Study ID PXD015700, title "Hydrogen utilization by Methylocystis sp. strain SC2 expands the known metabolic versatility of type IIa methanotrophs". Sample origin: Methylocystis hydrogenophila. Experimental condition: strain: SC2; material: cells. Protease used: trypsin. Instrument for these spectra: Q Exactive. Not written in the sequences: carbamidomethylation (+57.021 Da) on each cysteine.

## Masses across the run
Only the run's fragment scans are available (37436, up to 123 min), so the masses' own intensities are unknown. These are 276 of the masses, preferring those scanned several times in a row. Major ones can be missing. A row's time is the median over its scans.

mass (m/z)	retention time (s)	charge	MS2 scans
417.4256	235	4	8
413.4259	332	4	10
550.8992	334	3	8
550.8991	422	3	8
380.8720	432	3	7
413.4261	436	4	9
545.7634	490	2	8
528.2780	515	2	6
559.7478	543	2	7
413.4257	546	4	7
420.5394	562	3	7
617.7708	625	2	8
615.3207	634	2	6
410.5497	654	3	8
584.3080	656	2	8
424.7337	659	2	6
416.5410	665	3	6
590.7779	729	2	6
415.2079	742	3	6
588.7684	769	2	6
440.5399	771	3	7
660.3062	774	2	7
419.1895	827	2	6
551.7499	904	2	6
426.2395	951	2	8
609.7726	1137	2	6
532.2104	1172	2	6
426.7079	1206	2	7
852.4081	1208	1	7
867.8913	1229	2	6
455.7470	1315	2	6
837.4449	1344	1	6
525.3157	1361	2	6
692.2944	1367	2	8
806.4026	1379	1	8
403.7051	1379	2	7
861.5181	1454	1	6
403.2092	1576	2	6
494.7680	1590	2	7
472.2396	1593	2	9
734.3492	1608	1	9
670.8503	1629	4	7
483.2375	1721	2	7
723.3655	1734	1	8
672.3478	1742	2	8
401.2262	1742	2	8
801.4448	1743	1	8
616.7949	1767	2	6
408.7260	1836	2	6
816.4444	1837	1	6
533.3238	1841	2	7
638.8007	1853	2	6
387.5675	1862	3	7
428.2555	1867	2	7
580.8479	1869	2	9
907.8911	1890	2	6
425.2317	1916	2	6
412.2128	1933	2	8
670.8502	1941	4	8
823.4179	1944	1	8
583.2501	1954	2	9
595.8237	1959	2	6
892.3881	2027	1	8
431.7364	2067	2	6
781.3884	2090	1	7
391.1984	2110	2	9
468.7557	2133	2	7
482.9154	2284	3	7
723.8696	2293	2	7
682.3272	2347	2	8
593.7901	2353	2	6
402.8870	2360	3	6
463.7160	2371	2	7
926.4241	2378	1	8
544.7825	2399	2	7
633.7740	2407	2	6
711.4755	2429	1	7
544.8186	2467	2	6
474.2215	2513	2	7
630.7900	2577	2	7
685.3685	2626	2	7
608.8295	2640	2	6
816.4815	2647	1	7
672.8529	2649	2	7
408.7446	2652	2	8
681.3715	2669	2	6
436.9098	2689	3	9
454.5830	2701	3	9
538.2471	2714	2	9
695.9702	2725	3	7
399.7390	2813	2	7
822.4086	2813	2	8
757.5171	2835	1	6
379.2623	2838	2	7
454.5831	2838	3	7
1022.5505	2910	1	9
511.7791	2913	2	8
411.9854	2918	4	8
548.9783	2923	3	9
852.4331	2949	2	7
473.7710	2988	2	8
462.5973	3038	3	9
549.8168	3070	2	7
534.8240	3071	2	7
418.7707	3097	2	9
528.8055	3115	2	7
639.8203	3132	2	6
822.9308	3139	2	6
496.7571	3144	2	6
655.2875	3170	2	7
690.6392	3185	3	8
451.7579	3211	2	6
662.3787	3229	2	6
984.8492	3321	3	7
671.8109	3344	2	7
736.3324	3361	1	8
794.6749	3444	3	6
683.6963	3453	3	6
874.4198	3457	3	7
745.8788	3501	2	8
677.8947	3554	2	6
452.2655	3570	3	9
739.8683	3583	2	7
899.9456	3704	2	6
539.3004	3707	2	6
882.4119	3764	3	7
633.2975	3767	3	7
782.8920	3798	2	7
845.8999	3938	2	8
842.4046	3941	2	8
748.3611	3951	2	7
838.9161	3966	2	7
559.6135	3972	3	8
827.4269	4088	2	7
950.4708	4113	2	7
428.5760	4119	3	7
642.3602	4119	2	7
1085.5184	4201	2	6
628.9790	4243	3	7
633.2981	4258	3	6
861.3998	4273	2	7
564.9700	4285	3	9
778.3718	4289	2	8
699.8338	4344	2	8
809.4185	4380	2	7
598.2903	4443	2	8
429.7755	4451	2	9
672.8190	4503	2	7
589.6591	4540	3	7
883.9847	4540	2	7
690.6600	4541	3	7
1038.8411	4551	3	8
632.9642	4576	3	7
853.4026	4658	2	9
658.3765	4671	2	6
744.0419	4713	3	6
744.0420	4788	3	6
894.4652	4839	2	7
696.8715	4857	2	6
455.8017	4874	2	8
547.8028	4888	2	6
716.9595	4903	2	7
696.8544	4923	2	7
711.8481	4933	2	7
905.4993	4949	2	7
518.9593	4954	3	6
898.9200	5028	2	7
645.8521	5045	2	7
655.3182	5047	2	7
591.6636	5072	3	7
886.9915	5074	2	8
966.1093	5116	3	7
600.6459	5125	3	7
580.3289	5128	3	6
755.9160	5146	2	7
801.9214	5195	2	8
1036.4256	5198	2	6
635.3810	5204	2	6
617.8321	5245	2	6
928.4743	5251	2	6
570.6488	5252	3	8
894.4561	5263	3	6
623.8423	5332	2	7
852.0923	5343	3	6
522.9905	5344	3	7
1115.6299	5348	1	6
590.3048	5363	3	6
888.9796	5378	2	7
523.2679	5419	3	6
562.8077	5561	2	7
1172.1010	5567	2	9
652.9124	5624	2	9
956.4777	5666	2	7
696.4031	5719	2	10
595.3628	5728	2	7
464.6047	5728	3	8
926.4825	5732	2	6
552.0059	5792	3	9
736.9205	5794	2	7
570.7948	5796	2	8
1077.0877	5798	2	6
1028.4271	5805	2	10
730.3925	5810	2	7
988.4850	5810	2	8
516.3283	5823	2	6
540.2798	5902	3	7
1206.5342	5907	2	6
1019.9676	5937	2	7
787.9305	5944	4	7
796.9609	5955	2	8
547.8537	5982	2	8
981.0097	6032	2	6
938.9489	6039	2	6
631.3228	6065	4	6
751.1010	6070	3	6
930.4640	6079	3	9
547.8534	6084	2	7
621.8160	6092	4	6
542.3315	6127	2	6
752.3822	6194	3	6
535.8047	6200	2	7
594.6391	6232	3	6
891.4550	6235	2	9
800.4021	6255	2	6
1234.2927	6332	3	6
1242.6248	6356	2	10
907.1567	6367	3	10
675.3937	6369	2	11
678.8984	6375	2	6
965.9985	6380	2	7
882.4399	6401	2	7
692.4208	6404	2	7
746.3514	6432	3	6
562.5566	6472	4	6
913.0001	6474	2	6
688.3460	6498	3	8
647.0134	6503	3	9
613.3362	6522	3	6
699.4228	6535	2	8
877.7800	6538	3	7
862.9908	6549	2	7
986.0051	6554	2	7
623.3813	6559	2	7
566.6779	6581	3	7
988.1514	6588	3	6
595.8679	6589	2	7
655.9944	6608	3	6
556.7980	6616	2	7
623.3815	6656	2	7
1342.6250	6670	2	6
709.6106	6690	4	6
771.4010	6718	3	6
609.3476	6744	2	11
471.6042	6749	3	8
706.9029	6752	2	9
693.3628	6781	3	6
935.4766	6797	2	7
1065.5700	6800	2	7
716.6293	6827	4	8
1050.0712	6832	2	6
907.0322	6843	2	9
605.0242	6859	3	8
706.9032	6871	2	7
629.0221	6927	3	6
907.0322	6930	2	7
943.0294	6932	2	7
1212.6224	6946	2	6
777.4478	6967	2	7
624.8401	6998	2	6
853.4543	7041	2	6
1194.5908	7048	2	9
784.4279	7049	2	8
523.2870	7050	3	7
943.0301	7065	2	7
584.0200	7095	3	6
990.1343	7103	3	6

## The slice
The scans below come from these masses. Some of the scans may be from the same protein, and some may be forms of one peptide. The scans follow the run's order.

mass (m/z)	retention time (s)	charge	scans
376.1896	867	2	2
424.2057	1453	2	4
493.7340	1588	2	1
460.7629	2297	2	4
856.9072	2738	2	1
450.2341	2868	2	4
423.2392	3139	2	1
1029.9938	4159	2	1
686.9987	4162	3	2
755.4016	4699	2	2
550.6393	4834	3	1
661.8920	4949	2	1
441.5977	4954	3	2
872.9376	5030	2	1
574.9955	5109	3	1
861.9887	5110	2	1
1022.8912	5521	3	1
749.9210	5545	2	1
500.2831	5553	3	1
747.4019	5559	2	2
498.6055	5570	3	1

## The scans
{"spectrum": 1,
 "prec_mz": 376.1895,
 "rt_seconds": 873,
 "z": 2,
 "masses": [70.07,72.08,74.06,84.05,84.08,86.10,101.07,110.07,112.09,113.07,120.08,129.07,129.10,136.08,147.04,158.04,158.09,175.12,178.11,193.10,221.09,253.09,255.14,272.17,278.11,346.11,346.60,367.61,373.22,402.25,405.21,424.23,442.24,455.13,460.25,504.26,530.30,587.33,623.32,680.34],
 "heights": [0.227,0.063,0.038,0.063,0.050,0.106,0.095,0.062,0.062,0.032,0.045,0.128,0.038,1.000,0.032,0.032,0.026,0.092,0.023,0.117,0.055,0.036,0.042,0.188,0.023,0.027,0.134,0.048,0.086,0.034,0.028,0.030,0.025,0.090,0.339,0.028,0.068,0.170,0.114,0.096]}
Ranked matches: {"AGYSTPR": "99%"}
Protein: L,D-transpeptidase (F7D13_09085, A0ABX6EHB9, Methylocystis rosea)
Peak assignments: 175.12 = y1, 272.17 = y2, 373.22 = y3, 460.25 = y4, 623.32 = y5, 680.34 = y6, 129.07 = b2, 158.09 = y1-NH3, 255.14 = y2-NH3, 442.24 = y4-H2O, 101.07 = a2, 193.10 = int. GY-CO, 221.09 = int. GY, 70.07 = Imm-P, 74.06 = Imm-T, 112.09 = Imm-R-NH3, 136.08 = Imm-Y

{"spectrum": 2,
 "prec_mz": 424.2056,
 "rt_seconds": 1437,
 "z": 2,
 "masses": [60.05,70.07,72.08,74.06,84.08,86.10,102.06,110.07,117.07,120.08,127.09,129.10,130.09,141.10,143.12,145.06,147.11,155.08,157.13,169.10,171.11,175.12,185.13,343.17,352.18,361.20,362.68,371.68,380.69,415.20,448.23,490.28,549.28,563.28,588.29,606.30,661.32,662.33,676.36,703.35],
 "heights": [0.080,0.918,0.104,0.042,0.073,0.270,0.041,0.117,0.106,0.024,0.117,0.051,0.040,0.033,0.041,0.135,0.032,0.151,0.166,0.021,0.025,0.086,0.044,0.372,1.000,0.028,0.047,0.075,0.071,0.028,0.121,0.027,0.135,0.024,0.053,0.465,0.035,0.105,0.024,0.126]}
Ranked matches: {"SGPGTSWR": "99%"}
Protein: Ligand-binding protein SH3 (EHO51_15235, A0A3G8M7L2, Methylocystis rosea)
Peak assignments: 175.12 = y1, 361.20 = y2, 448.23 = y3, 549.28 = y4, 606.30 = y5, 703.35 = y6, 352.18 = y6²⁺, 380.69 = y7²⁺, 145.06 = b2, 588.29 = y5-H2O, 343.17 = y6-H2O²⁺, 371.68 = y7-H2O²⁺, 60.05 = a1, 117.07 = a2, 415.20 = prec-H2O²⁺, 127.09 = int. GP-CO, 155.08 = int. GP, 70.07 = Imm-P, 74.06 = Imm-T

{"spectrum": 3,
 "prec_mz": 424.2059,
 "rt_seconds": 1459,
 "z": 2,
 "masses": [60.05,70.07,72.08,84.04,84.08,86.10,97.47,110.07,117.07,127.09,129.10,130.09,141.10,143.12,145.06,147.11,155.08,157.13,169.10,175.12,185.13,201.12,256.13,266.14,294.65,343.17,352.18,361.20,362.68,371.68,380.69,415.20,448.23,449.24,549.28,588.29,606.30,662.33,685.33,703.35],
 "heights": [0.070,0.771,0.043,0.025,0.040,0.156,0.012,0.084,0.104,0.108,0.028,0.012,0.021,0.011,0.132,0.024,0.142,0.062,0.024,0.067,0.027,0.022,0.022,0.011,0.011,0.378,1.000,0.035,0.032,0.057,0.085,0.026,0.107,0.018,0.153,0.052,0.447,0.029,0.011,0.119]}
Same precursor as scan 2 and at about the same time. Shared peaks include scan 2's y1, y2, y3, y4, y5, y6, y6²⁺ and y7²⁺.
Ranked matches: {"SGPGTSWR": "99%"}
Protein: Ligand-binding protein SH3 (EHO51_15235, A0A3G8M7L2, Methylocystis rosea)
Peak assignments: 175.12 = y1, 361.20 = y2, 448.23 = y3, 549.28 = y4, 606.30 = y5, 703.35 = y6, 352.18 = y6²⁺, 380.69 = y7²⁺, 145.06 = b2, 266.14 = y4-H2O²⁺, 588.29 = y5-H2O, 294.65 = y5-H2O²⁺, 343.17 = y6-H2O²⁺, 371.68 = y7-H2O²⁺, 60.05 = a1, 117.07 = a2, 415.20 = prec-H2O²⁺, 127.09 = int. GP-CO, 155.08 = int. GP, 256.13 = int. PGT, 70.07 = Imm-P

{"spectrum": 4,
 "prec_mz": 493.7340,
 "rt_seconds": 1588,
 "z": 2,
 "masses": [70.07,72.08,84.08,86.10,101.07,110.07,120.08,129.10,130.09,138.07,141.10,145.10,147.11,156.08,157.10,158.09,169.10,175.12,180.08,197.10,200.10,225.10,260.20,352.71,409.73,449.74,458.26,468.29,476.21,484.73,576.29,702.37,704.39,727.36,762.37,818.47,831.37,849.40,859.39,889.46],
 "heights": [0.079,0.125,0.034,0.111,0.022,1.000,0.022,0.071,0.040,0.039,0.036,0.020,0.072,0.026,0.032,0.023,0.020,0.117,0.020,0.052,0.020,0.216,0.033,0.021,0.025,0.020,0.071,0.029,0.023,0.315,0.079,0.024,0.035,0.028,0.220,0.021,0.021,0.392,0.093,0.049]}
Ranked matches: {"HSWCQIR": "99%"}
Protein: Ligand-binding protein SH3 (EHO51_15235, A0A3G8M7L2, Methylocystis rosea)
Peak assignments: 175.12 = y1, 576.29 = y4, 762.37 = y5, 849.40 = y6, 225.10 = b2, 158.09 = y1-NH3, 197.10 = a2, 484.73 = prec-H2O²⁺, 86.10 = Imm-L/I, 101.07 = Imm-Q, 110.07 = Imm-H

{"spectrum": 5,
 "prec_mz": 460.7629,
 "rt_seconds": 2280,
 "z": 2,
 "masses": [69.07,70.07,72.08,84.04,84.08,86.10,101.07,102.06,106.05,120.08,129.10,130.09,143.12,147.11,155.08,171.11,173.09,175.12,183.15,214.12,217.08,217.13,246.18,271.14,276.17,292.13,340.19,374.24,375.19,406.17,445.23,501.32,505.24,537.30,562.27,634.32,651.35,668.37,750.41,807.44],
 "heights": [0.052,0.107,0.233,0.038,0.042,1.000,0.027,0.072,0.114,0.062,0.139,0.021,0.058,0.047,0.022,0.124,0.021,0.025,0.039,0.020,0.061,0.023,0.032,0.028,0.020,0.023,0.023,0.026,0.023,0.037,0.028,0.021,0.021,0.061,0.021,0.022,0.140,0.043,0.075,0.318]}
Ranked matches: {"IGVNYQVK": "99%"}
Protein: Porin family protein (EHO51_09465, A0A3G8M6X3, Methylocystis rosea)
Peak assignments: 147.11 = y1, 246.18 = y2, 374.24 = y3, 537.30 = y4, 651.35 = y5, 750.41 = y6, 807.44 = y7, 171.11 = b2, 129.10 = y1-H2O, 130.09 = y1-NH3, 634.32 = y5-NH3, 143.12 = a2, 214.12 = int. VN, 271.14 = int. GVN, 292.13 = int. YQ, 505.24 = int. VNYQ, 72.08 = Imm-V, 84.04 = Imm-Q-NH3, 84.08 = Imm-K-NH3, 86.10 = Imm-L/I, 101.07 = Imm-Q

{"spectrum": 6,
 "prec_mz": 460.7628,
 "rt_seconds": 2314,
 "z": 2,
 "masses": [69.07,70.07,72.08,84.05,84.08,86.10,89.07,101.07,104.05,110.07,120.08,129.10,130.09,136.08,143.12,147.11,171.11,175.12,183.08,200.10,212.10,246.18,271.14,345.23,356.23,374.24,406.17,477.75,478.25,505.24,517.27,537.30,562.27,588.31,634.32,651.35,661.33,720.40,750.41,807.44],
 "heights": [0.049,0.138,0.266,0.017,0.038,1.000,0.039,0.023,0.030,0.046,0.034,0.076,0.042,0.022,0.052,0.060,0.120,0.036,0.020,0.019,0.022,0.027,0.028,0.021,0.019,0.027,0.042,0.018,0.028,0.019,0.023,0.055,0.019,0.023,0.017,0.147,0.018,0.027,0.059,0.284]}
Same precursor as scan 5. Shared peaks include scan 5's b2, y1, y2, y3, y4, y5, y6 and y7.
Ranked matches: {"IGVNYQVK": "99%"}
Protein: Porin family protein (EHO51_09465, A0A3G8M6X3, Methylocystis rosea)
Peak assignments: 147.11 = y1, 246.18 = y2, 374.24 = y3, 537.30 = y4, 651.35 = y5, 750.41 = y6, 807.44 = y7, 171.11 = b2, 129.10 = y1-H2O, 130.09 = y1-NH3, 356.23 = y3-H2O, 634.32 = y5-NH3, 143.12 = a2, 271.14 = int. GVN, 406.17 = int. NYQ, 505.24 = int. VNYQ, 72.08 = Imm-V, 84.05 = Imm-Q-NH3, 84.08 = Imm-K-NH3, 86.10 = Imm-L/I, 101.07 = Imm-Q, 136.08 = Imm-Y

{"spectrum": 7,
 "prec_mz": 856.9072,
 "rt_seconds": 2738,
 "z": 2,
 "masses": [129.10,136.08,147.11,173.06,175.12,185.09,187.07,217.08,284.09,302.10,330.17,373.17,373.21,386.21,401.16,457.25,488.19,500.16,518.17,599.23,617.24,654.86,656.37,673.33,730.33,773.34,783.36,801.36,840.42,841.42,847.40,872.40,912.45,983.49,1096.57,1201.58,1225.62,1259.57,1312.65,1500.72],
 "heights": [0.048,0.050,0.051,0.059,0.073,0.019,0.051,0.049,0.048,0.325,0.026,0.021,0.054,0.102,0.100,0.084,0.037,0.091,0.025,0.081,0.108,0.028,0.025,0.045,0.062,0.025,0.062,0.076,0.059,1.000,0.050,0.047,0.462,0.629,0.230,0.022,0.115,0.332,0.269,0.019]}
Ranked matches: none found

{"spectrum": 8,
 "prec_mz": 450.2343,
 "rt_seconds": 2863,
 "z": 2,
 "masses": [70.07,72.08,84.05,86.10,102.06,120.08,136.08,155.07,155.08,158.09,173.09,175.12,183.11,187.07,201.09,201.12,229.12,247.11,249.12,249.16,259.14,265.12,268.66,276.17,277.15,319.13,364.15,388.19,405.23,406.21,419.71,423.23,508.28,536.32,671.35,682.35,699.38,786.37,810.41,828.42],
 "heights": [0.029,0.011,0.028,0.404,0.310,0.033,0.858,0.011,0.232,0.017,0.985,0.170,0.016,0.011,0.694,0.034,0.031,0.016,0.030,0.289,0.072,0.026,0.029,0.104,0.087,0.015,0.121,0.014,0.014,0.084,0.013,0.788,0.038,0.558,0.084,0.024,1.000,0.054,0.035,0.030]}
Ranked matches: {"AEYLFTR": "99%"}
Protein: Porin family protein (EHO51_09465, A0A3G8M6X3, Methylocystis rosea)
Peak assignments: 175.12 = y1, 276.17 = y2, 423.23 = y3, 536.32 = y4, 268.66 = y4²⁺, 699.38 = y5, 828.42 = y6, 201.09 = b2, 364.15 = b3, 158.09 = y1-NH3, 259.14 = y2-NH3, 405.23 = y3-H2O, 406.21 = y3-NH3, 682.35 = y5-NH3, 810.41 = y6-H2O, 173.09 = a2, 249.12 = int. FT, 249.16 = int. YL-CO, 277.15 = int. YL, 84.05 = Imm-E-H2O, 86.10 = Imm-L/I, 102.06 = Imm-E, 120.08 = Imm-F, 136.08 = Imm-Y

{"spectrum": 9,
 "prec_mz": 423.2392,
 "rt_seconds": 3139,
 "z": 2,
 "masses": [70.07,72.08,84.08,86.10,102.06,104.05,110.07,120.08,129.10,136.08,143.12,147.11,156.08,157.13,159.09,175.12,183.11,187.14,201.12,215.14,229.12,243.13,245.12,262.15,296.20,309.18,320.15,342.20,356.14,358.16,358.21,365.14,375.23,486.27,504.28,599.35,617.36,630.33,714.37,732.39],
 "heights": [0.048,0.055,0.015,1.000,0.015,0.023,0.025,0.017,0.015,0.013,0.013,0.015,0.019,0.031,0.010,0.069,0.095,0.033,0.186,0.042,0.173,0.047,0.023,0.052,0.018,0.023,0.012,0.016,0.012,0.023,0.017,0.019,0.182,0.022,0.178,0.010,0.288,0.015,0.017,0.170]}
Ranked matches: {"LDLEISR": "99%"}
Protein: SRPBCC family protein (F7D13_12385, A0ABX6EJ32, Methylocystis rosea)
Peak assignments: 175.12 = y1, 262.15 = y2, 375.23 = y3, 504.28 = y4, 617.36 = y5, 309.18 = y5²⁺, 732.39 = y6, 229.12 = b2, 342.20 = b3, 245.12 = y2-NH3, 358.21 = y3-NH3, 486.27 = y4-H2O, 599.35 = y5-H2O, 714.37 = y6-H2O, 201.12 = a2, 215.14 = int. LE-CO, 243.13 = int. LE, 358.16 = int. DLE, 86.10 = Imm-L/I, 102.06 = Imm-E

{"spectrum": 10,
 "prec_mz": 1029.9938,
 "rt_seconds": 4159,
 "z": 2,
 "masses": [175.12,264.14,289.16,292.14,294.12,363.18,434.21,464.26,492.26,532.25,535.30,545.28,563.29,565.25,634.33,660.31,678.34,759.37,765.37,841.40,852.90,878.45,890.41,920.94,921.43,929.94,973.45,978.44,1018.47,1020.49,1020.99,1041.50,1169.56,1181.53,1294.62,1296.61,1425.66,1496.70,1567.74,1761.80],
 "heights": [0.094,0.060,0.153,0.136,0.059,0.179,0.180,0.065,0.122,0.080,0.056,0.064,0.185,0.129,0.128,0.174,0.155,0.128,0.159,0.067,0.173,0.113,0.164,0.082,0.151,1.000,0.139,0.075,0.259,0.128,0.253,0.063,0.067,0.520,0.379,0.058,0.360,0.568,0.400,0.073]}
Ranked matches: {"LSPGHAAMLYQMVQNEGGR": "99%"}
Protein: L,D-transpeptidase (F7D13_09085, A0ABX6EHB9, Methylocystis rosea)
Peak assignments: 175.12 = y1, 289.16 = y3, 532.25 = y5, 660.31 = y6, 759.37 = y7, 890.41 = y8, 1018.47 = y9, 1181.53 = y10, 1294.62 = y11, 1425.66 = y12, 1496.70 = y13, 1567.74 = y14, 852.90 = y15²⁺, 929.94 = y17²⁺, 973.45 = y18²⁺, 492.26 = b5, 563.29 = b6, 634.33 = b7, 765.37 = b8, 878.45 = b9, 920.94 = y17-H2O²⁺, 921.43 = y17-NH3²⁺, 545.28 = b6-H2O, 464.26 = a5, 535.30 = a6, 1020.99 = prec-H2O²⁺, 292.14 = int. PGH, 363.18 = int. PGHA, 434.21 = int. PGHAA, 565.25 = int. PGHAAM

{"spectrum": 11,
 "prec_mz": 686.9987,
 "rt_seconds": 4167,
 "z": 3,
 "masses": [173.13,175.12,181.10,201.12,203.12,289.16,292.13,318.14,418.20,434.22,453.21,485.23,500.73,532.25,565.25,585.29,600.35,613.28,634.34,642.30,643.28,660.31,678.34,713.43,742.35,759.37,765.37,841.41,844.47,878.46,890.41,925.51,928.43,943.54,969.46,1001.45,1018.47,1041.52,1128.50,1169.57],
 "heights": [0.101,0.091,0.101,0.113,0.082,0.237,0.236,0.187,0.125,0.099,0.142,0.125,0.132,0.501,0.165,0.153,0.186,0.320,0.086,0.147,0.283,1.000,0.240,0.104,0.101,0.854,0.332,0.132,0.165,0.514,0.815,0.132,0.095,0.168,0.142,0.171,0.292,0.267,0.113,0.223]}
Same neutral mass as scan 10, at another charge and at about the same time. Recurring here: that scan's b9, y1, y3, y5, y6, y7, y8 and y9.
Ranked matches: {"LSPGHAAMLYQMVQNEGGR": "99%"}
Protein: L,D-transpeptidase (F7D13_09085, A0ABX6EHB9, Methylocystis rosea)
Peak assignments: 175.12 = y1, 289.16 = y3, 418.20 = y4, 532.25 = y5, 660.31 = y6, 759.37 = y7, 890.41 = y8, 1018.47 = y9, 201.12 = b2, 765.37 = b8, 878.46 = b9, 1041.52 = b10, 1169.57 = b11, 585.29 = b11²⁺, 642.30 = y6-H2O, 643.28 = y6-NH3, 742.35 = y7-NH3, 1001.45 = y9-NH3, 500.73 = y9-H2O²⁺, 173.13 = a2, 292.13 = int. YQ, 434.22 = int. PGHAA, 565.25 = int. PGHAAM

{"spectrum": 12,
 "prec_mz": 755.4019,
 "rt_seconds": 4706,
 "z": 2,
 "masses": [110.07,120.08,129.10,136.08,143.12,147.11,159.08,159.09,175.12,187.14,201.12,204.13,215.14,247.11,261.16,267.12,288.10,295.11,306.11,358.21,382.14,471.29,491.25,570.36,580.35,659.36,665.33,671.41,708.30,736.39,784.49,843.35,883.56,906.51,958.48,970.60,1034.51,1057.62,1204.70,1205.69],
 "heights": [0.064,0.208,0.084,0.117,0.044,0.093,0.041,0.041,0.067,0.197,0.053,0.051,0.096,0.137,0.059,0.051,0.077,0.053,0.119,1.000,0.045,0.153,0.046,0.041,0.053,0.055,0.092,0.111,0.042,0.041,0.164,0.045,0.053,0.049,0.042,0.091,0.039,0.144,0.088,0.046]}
Ranked matches: {"ASM[+15.9949]FSSVITVIPGGK": "99%"}
Protein: Ligand-binding protein SH3 (EHO51_15235, A0A3G8M7L2, Methylocystis rosea)
Peak assignments: 147.11 = y1, 204.13 = y2, 261.16 = y3, 358.21 = y4, 471.29 = y5, 570.36 = y6, 671.41 = y7, 784.49 = y8, 883.56 = y9, 970.60 = y10, 1057.62 = y11, 1204.70 = y12, 159.08 = b2, 306.11 = b3, 129.10 = y1-H2O, 288.10 = b3-H2O, 708.30 = b7-H2O, 187.14 = int. IT-CO, 201.12 = int. TV, 215.14 = int. IT, 267.12 = int. M[+15.9949]F-CO, 295.11 = int. M[+15.9949]F, 382.14 = int. SM[+15.9949]F, 120.08 = Imm-F

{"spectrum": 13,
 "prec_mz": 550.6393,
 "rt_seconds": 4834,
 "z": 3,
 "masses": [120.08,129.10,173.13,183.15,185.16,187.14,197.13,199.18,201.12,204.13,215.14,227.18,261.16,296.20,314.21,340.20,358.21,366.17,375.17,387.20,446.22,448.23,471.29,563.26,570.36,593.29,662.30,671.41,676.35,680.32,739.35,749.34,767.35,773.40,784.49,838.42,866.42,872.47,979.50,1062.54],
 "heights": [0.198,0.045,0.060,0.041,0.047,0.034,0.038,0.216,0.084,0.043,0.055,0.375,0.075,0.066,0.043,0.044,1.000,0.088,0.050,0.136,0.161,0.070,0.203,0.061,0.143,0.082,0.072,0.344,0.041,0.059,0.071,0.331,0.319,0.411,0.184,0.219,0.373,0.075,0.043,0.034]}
Against scan 12, the neutral mass is about 140.11 Da heavier. The peaks in common include that scan's y2, y3, y4, y5, y6, y7 and y8. Moved by the same mass: scan 12's b3 to 446.22 (b4 here).
Ranked matches: {"RASMFSSVITVIPGGK": "99%"}
Protein: Ligand-binding protein SH3 (EHO51_15235, A0A3G8M7L2, Methylocystis rosea)
Peak assignments: 204.13 = y2, 261.16 = y3, 358.21 = y4, 471.29 = y5, 570.36 = y6, 671.41 = y7, 784.49 = y8, 446.22 = b4, 593.29 = b5, 680.32 = b6, 767.35 = b7, 866.42 = b8, 979.50 = b9, 129.10 = y1-H2O, 340.20 = y4-H2O, 662.30 = b6-H2O, 749.34 = b7-H2O, 375.17 = b7-H2O²⁺, 1062.54 = b10-H2O, 739.35 = a7, 838.42 = a8, 173.13 = int. TV-CO, 187.14 = int. IT-CO, 197.13 = int. IT-H2O, 201.12 = int. TV, 215.14 = int. IT, 296.20 = int. VIT-H2O, 314.21 = int. VIT, 120.08 = Imm-F

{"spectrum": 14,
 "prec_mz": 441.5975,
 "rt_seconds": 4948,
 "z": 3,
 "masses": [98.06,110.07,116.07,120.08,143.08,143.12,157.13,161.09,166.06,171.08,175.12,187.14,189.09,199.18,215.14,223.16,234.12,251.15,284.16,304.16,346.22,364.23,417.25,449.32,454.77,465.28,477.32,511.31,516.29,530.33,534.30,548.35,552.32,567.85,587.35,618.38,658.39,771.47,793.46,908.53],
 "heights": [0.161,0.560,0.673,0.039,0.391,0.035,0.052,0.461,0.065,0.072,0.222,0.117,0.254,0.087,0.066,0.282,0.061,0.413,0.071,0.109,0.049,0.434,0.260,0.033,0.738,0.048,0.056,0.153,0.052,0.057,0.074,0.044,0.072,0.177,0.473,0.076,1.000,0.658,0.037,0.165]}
Ranked matches: {"STLLHIAGLLER": "99%"}
Protein: ABC transporter ATP-binding protein (EHO51_03755, A0A3G8M1W6, Methylocystis rosea)
Peak assignments: 175.12 = y1, 304.16 = y2, 417.25 = y3, 530.33 = y4, 587.35 = y5, 658.39 = y6, 771.47 = y7, 908.53 = y8, 454.77 = y8²⁺, 511.31 = y9²⁺, 567.85 = y10²⁺, 618.38 = y11²⁺, 189.09 = b2, 552.32 = b5, 793.46 = b8, 171.08 = b2-H2O, 284.16 = b3-H2O, 534.30 = b5-H2O, 161.09 = a2, 187.14 = int. TL-CO, 215.14 = int. TL, 223.16 = int. LH-CO, 251.15 = int. LH, 364.23 = int. LLH, 465.28 = int. TLLH, 477.32 = int. LLHI, 110.07 = Imm-H

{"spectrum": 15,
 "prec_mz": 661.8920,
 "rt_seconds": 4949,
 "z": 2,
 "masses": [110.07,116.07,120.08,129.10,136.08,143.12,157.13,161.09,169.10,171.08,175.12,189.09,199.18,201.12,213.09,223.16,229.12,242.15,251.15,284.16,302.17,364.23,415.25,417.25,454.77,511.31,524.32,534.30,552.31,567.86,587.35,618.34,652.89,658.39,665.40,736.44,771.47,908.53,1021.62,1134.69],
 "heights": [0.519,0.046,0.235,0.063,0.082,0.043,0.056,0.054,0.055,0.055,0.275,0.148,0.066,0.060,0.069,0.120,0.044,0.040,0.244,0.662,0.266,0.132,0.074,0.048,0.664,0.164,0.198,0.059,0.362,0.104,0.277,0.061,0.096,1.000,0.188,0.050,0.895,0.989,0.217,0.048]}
Same neutral mass as scan 14, at another charge and at about the same time. Recurring here: that scan's y3, y5, y6, y7, y8, y8²⁺, y9²⁺ and y10²⁺.
Ranked matches: {"STLLHIAGLLER": "99%"}
Protein: ABC transporter ATP-binding protein (EHO51_03755, A0A3G8M1W6, Methylocystis rosea)
Peak assignments: 175.12 = y1, 417.25 = y3, 587.35 = y5, 658.39 = y6, 771.47 = y7, 908.53 = y8, 454.77 = y8²⁺, 1021.62 = y9, 511.31 = y9²⁺, 1134.69 = y10, 567.86 = y10²⁺, 189.09 = b2, 302.17 = b3, 415.25 = b4, 552.31 = b5, 665.40 = b6, 736.44 = b7, 171.08 = b2-H2O, 284.16 = b3-H2O, 534.30 = b5-H2O, 161.09 = a2, 524.32 = a5, 652.89 = prec-H2O²⁺, 223.16 = int. LH-CO, 242.15 = int. IAG, 251.15 = int. LH, 364.23 = int. LLH, 110.07 = Imm-H

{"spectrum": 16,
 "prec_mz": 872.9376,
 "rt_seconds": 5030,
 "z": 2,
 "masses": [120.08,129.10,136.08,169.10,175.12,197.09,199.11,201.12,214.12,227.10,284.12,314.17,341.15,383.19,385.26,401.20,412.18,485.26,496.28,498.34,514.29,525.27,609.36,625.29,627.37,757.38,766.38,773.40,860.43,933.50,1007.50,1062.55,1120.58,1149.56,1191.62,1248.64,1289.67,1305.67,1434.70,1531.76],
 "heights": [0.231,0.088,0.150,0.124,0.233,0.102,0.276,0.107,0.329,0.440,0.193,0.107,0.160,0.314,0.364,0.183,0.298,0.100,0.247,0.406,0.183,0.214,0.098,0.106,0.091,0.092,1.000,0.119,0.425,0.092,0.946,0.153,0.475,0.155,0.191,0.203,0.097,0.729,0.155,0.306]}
Ranked matches: {"VNPEGGAIFSCDLPLR": "99%"}
Protein: histidine kinase (F7D13_07290, A0ABX6EGV8, Methylocystis rosea)
Peak assignments: 175.12 = y1, 385.26 = y3, 498.34 = y4, 773.40 = y6, 860.43 = y7, 1007.50 = y8, 1120.58 = y9, 1191.62 = y10, 1248.64 = y11, 1305.67 = y12, 1434.70 = y13, 1531.76 = y14, 766.38 = y14²⁺, 214.12 = b2, 625.29 = b7, 757.38 = y14-H2O²⁺, 197.09 = b2-NH3, 199.11 = int. PE-CO, 227.10 = int. PE, 284.12 = int. PEG, 341.15 = int. NPE, 412.18 = int. PEGGA, 525.27 = int. PEGGAI, 120.08 = Imm-F

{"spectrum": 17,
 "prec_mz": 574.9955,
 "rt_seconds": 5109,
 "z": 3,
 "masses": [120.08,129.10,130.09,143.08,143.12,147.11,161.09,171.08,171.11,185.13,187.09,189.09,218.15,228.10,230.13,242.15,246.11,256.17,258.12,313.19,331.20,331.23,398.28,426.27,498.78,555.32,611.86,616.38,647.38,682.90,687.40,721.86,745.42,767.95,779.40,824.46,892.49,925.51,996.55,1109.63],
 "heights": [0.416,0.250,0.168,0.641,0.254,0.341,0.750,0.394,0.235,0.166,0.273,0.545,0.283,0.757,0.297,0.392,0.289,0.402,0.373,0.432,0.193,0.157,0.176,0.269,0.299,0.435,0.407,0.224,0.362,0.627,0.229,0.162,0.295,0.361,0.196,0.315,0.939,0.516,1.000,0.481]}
Ranked matches: {"STGLAALIATHNLELAK": "99%"}
Protein: ABC transporter ATP-binding protein (EHO51_03755, A0A3G8M1W6, Methylocystis rosea)
Peak assignments: 147.11 = y1, 218.15 = y2, 331.23 = y3, 687.40 = y6, 824.46 = y7, 925.51 = y8, 996.55 = y9, 498.78 = y9²⁺, 1109.63 = y10, 555.32 = y10²⁺, 611.86 = y11²⁺, 647.38 = y12²⁺, 682.90 = y13²⁺, 767.95 = y15²⁺, 189.09 = b2, 246.11 = b3, 129.10 = y1-H2O, 130.09 = y1-NH3, 171.08 = b2-H2O, 228.10 = b3-H2O, 161.09 = a2, 143.08 = int. AA, 143.12 = int. GL-CO, 171.11 = int. GL, 185.13 = int. LA, 242.15 = int. GLA, 256.17 = int. LAA, 313.19 = int. GLAA

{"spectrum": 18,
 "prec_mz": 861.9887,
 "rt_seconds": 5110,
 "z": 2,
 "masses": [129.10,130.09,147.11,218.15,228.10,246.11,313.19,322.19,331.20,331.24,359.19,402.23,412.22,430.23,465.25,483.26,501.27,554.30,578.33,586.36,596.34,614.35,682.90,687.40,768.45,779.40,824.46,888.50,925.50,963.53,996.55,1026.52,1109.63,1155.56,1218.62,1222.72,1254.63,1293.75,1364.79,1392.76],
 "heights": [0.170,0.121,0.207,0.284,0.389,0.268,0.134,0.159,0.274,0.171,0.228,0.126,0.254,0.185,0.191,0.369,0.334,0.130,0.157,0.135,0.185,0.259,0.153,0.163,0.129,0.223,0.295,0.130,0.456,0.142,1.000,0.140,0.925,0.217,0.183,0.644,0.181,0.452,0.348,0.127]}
Same neutral mass as scan 17, at another charge and at about the same time. Shared peaks include scan 17's y2, y3, y6, y7, y8, y9, y10 and y13²⁺.
Ranked matches: {"STGLAALIATHNLELAK": "99%"}
Protein: ABC transporter ATP-binding protein (EHO51_03755, A0A3G8M1W6, Methylocystis rosea)
Peak assignments: 147.11 = y1, 218.15 = y2, 331.24 = y3, 687.40 = y6, 824.46 = y7, 925.50 = y8, 996.55 = y9, 1109.63 = y10, 1222.72 = y11, 1293.75 = y12, 1364.79 = y13, 682.90 = y13²⁺, 246.11 = b3, 359.19 = b4, 430.23 = b5, 501.27 = b6, 614.35 = b7, 1392.76 = b14, 129.10 = y1-H2O, 130.09 = y1-NH3, 228.10 = b3-H2O, 412.22 = b5-H2O, 483.26 = b6-H2O, 596.34 = b7-H2O, 331.20 = a4, 402.23 = a5, 586.36 = a7, 313.19 = int. GLAA

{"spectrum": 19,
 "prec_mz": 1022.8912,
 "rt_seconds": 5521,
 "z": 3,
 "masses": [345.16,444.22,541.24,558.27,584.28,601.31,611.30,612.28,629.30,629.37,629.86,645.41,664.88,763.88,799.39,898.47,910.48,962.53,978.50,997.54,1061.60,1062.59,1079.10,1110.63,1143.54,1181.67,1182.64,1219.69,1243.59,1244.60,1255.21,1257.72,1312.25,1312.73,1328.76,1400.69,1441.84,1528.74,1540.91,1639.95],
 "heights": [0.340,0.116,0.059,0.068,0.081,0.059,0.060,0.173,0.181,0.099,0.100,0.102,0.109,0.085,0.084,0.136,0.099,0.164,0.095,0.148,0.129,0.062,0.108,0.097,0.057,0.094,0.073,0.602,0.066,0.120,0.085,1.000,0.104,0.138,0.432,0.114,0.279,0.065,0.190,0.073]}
Ranked matches: {"TGWVNAPALGTSGSQVIVAPVVTTDAASLKR": "90%"}
Protein: Ligand-binding protein SH3 (EHO51_15235, A0A3G8M7L2, Methylocystis rosea)
Peak assignments: 645.41 = y6, 962.53 = y9, 1061.60 = y10, 1257.72 = y12, 629.37 = y12²⁺, 1328.76 = y13, 664.88 = y13²⁺, 1540.91 = y15, 1639.95 = y16, 1079.10 = y22²⁺, 1219.69 = y25²⁺, 1255.21 = y26²⁺, 345.16 = b3, 444.22 = b4, 558.27 = b5, 629.30 = b6, 910.48 = b9, 541.24 = b5-NH3, 611.30 = b6-H2O, 612.28 = b6-NH3, 601.31 = a6

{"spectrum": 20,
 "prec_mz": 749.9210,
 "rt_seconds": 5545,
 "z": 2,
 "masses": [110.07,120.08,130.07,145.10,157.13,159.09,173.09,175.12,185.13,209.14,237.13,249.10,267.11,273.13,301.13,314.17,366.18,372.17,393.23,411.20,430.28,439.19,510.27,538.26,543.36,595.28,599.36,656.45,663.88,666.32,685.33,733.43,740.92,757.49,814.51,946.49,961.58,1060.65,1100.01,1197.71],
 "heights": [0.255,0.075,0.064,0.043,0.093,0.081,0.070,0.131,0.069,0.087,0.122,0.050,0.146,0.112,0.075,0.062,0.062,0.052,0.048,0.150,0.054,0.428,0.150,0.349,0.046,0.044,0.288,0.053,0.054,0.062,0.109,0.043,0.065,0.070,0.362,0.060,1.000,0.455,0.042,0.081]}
Ranked matches: {"TAEHVFGTLLALAR": "99%"}
Protein: ABC transporter ATP-binding protein (EHO51_03755, A0A3G8M1W6, Methylocystis rosea)
Peak assignments: 175.12 = y1, 430.28 = y4, 543.36 = y5, 656.45 = y6, 757.49 = y7, 814.51 = y8, 961.58 = y9, 1060.65 = y10, 1197.71 = y11, 599.36 = y11²⁺, 663.88 = y12²⁺, 173.09 = b2, 439.19 = b4, 538.26 = b5, 685.33 = b6, 145.10 = a2, 411.20 = a4, 510.27 = a5, 740.92 = prec-H2O²⁺, 157.13 = int. LA-CO, 185.13 = int. LA, 209.14 = int. HV-CO, 237.13 = int. HV, 249.10 = int. EH-H2O, 267.11 = int. EH, 366.18 = int. EHV, 110.07 = Imm-H, 120.08 = Imm-F

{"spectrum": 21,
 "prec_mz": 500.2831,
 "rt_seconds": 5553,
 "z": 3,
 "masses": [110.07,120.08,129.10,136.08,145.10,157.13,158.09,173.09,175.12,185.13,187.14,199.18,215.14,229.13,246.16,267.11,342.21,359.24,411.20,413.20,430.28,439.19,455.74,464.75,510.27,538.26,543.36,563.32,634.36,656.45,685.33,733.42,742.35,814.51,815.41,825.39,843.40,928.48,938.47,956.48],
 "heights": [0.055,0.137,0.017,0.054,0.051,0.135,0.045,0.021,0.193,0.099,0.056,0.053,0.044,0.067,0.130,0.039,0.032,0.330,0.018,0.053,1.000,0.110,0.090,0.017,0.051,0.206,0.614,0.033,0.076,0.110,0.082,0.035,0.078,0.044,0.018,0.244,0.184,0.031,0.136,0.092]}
Same neutral mass as scan 20, at another charge and at about the same time. The peaks in common include that scan's b4, b5, b6, y1, y4, y5, y6 and y8.
Ranked matches: {"TAEHVFGTLLALAR": "99%"}
Protein: ABC transporter ATP-binding protein (EHO51_03755, A0A3G8M1W6, Methylocystis rosea)
Peak assignments: 175.12 = y1, 246.16 = y2, 359.24 = y3, 430.28 = y4, 543.36 = y5, 656.45 = y6, 814.51 = y8, 173.09 = b2, 439.19 = b4, 538.26 = b5, 685.33 = b6, 742.35 = b7, 843.40 = b8, 956.48 = b9, 158.09 = y1-NH3, 229.13 = y2-NH3, 342.21 = y3-NH3, 825.39 = b8-H2O, 413.20 = b8-H2O²⁺, 938.47 = b9-H2O, 145.10 = a2, 411.20 = a4, 510.27 = a5, 815.41 = a8, 928.48 = a9, 157.13 = int. LA-CO, 185.13 = int. LA, 187.14 = int. TL-CO, 215.14 = int. TL, 267.11 = int. EH, 110.07 = Imm-H, 120.08 = Imm-F

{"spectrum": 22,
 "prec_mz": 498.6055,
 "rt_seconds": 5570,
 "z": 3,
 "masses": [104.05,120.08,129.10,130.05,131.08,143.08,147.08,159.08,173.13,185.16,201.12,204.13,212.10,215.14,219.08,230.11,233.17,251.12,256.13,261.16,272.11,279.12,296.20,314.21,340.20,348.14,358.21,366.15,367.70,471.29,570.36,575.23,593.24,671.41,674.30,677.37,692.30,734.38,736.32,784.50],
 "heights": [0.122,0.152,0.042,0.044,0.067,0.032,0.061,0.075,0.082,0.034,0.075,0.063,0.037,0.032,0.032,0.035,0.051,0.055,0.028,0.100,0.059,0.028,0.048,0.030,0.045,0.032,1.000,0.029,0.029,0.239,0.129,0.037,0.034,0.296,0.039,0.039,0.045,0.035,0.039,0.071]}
Compared with scan 12, this peptide measures about 15.99 Da lighter. Shared peaks include scan 12's b2, y2, y3, y4, y5, y6, y7 and y8.
Ranked matches: {"ASMFSSVITVIPGGK": "99%"}
Protein: Ligand-binding protein SH3 (EHO51_15235, A0A3G8M7L2, Methylocystis rosea)
Peak assignments: 204.13 = y2, 261.16 = y3, 131.08 = y3²⁺, 358.21 = y4, 471.29 = y5, 570.36 = y6, 671.41 = y7, 784.50 = y8, 159.08 = b2, 129.10 = y1-H2O, 340.20 = y4-H2O, 272.11 = b3-H2O, 593.24 = b6-H2O, 692.30 = b7-H2O, 173.13 = int. TV-CO, 201.12 = int. TV, 212.10 = int. PGG, 215.14 = int. IT, 219.08 = int. SM, 251.12 = int. MF-CO, 279.12 = int. MF, 296.20 = int. VIT-H2O, 314.21 = int. VIT, 348.14 = int. SMF-H2O, 366.15 = int. SMF, 104.05 = Imm-M, 120.08 = Imm-F

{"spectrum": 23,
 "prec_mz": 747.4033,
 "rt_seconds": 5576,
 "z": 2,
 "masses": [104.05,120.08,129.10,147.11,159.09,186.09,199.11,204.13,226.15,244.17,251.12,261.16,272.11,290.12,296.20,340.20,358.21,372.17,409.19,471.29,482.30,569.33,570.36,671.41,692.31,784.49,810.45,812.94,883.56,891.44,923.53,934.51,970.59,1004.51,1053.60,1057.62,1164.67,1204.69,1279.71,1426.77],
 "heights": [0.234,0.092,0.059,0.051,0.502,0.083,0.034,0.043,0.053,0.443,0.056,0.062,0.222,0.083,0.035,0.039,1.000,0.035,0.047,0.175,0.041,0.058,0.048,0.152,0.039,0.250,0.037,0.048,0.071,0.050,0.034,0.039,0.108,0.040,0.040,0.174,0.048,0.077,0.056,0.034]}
The same neutral mass as scan 22, in a different charge state and at about the same time. The peaks in common include scan 22's y2, y3, y4, y5, y6, y7 and y8.
Ranked matches: {"ASMFSSVITVIPGGK": "99%"}
Protein: Ligand-binding protein SH3 (EHO51_15235, A0A3G8M7L2, Methylocystis rosea)
Peak assignments: 147.11 = y1, 204.13 = y2, 261.16 = y3, 358.21 = y4, 471.29 = y5, 570.36 = y6, 671.41 = y7, 784.49 = y8, 883.56 = y9, 970.59 = y10, 1057.62 = y11, 1204.69 = y12, 290.12 = b3, 129.10 = y1-H2O, 340.20 = y4-H2O, 272.11 = b3-H2O, 692.31 = b7-H2O, 104.05 = Imm-M, 120.08 = Imm-F

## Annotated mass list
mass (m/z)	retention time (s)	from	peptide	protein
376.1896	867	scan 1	AGYSTPR	L,D-transpeptidase (A0ABX6EHB9)
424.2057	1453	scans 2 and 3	SGPGTSWR	Ligand-binding protein SH3 (A0A3G8M7L2)
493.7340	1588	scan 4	HSWCQIR	Ligand-binding protein SH3 (A0A3G8M7L2)
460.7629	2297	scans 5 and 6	IGVNYQVK	Porin family protein (A0A3G8M6X3)
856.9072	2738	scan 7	unknown	-
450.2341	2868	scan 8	AEYLFTR	Porin family protein (A0A3G8M6X3)
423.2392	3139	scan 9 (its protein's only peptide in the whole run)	LDLEISR	SRPBCC family protein (A0ABX6EJ32) (rests on one peptide)
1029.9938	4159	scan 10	LSPGHAAMLYQMVQNEGGR	L,D-transpeptidase (A0ABX6EHB9)
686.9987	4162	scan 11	LSPGHAAMLYQMVQNEGGR	L,D-transpeptidase (A0ABX6EHB9)
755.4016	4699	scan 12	ASM[+15.9949]FSSVITVIPGGK	Ligand-binding protein SH3 (A0A3G8M7L2)
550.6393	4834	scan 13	RASMFSSVITVIPGGK	Ligand-binding protein SH3 (A0A3G8M7L2)
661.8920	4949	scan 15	STLLHIAGLLER	ABC transporter ATP-binding protein (A0A3G8M1W6)
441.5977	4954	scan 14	STLLHIAGLLER	ABC transporter ATP-binding protein (A0A3G8M1W6)
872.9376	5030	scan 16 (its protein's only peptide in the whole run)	VNPEGGAIFSCDLPLR	histidine kinase (A0ABX6EGV8) (rests on one peptide)
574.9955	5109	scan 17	STGLAALIATHNLELAK	ABC transporter ATP-binding protein (A0A3G8M1W6)
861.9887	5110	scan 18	STGLAALIATHNLELAK	ABC transporter ATP-binding protein (A0A3G8M1W6)
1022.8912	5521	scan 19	TGWVNAPALGTSGSQVIVAPVVTTDAASLKR	Ligand-binding protein SH3 (A0A3G8M7L2)
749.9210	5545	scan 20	TAEHVFGTLLALAR	ABC transporter ATP-binding protein (A0A3G8M1W6)
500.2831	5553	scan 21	TAEHVFGTLLALAR	ABC transporter ATP-binding protein (A0A3G8M1W6)
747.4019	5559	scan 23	ASMFSSVITVIPGGK	Ligand-binding protein SH3 (A0A3G8M7L2)
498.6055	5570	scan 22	ASMFSSVITVIPGGK	Ligand-binding protein SH3 (A0A3G8M7L2)

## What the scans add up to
- Scans 1, 10 and 11: 2 peptides of L,D-transpeptidase (F7D13_09085, A0ABX6EHB9, Methylocystis rosea). These scans cover residues 53-59 and 113-131 of its 183 residues.
- Scans 2, 3, 4, 12, 13, 19, 22 and 23: 5 peptides of Ligand-binding protein SH3 (EHO51_15235, A0A3G8M7L2, Methylocystis rosea). These scans cover residues 34-41, 63-69 and 74-120 of its 161 residues.
- Scans 5, 6 and 8: 2 peptides of Porin family protein (EHO51_09465, A0A3G8M6X3, Methylocystis rosea). These scans cover residues 205-211 and 241-248 of its 261 residues.
- Scans 14, 15, 17, 18, 20 and 21: 3 peptides of ABC transporter ATP-binding protein (EHO51_03755, A0A3G8M1W6, Methylocystis rosea). These scans cover residues 49-60 and 180-210 of its 227 residues.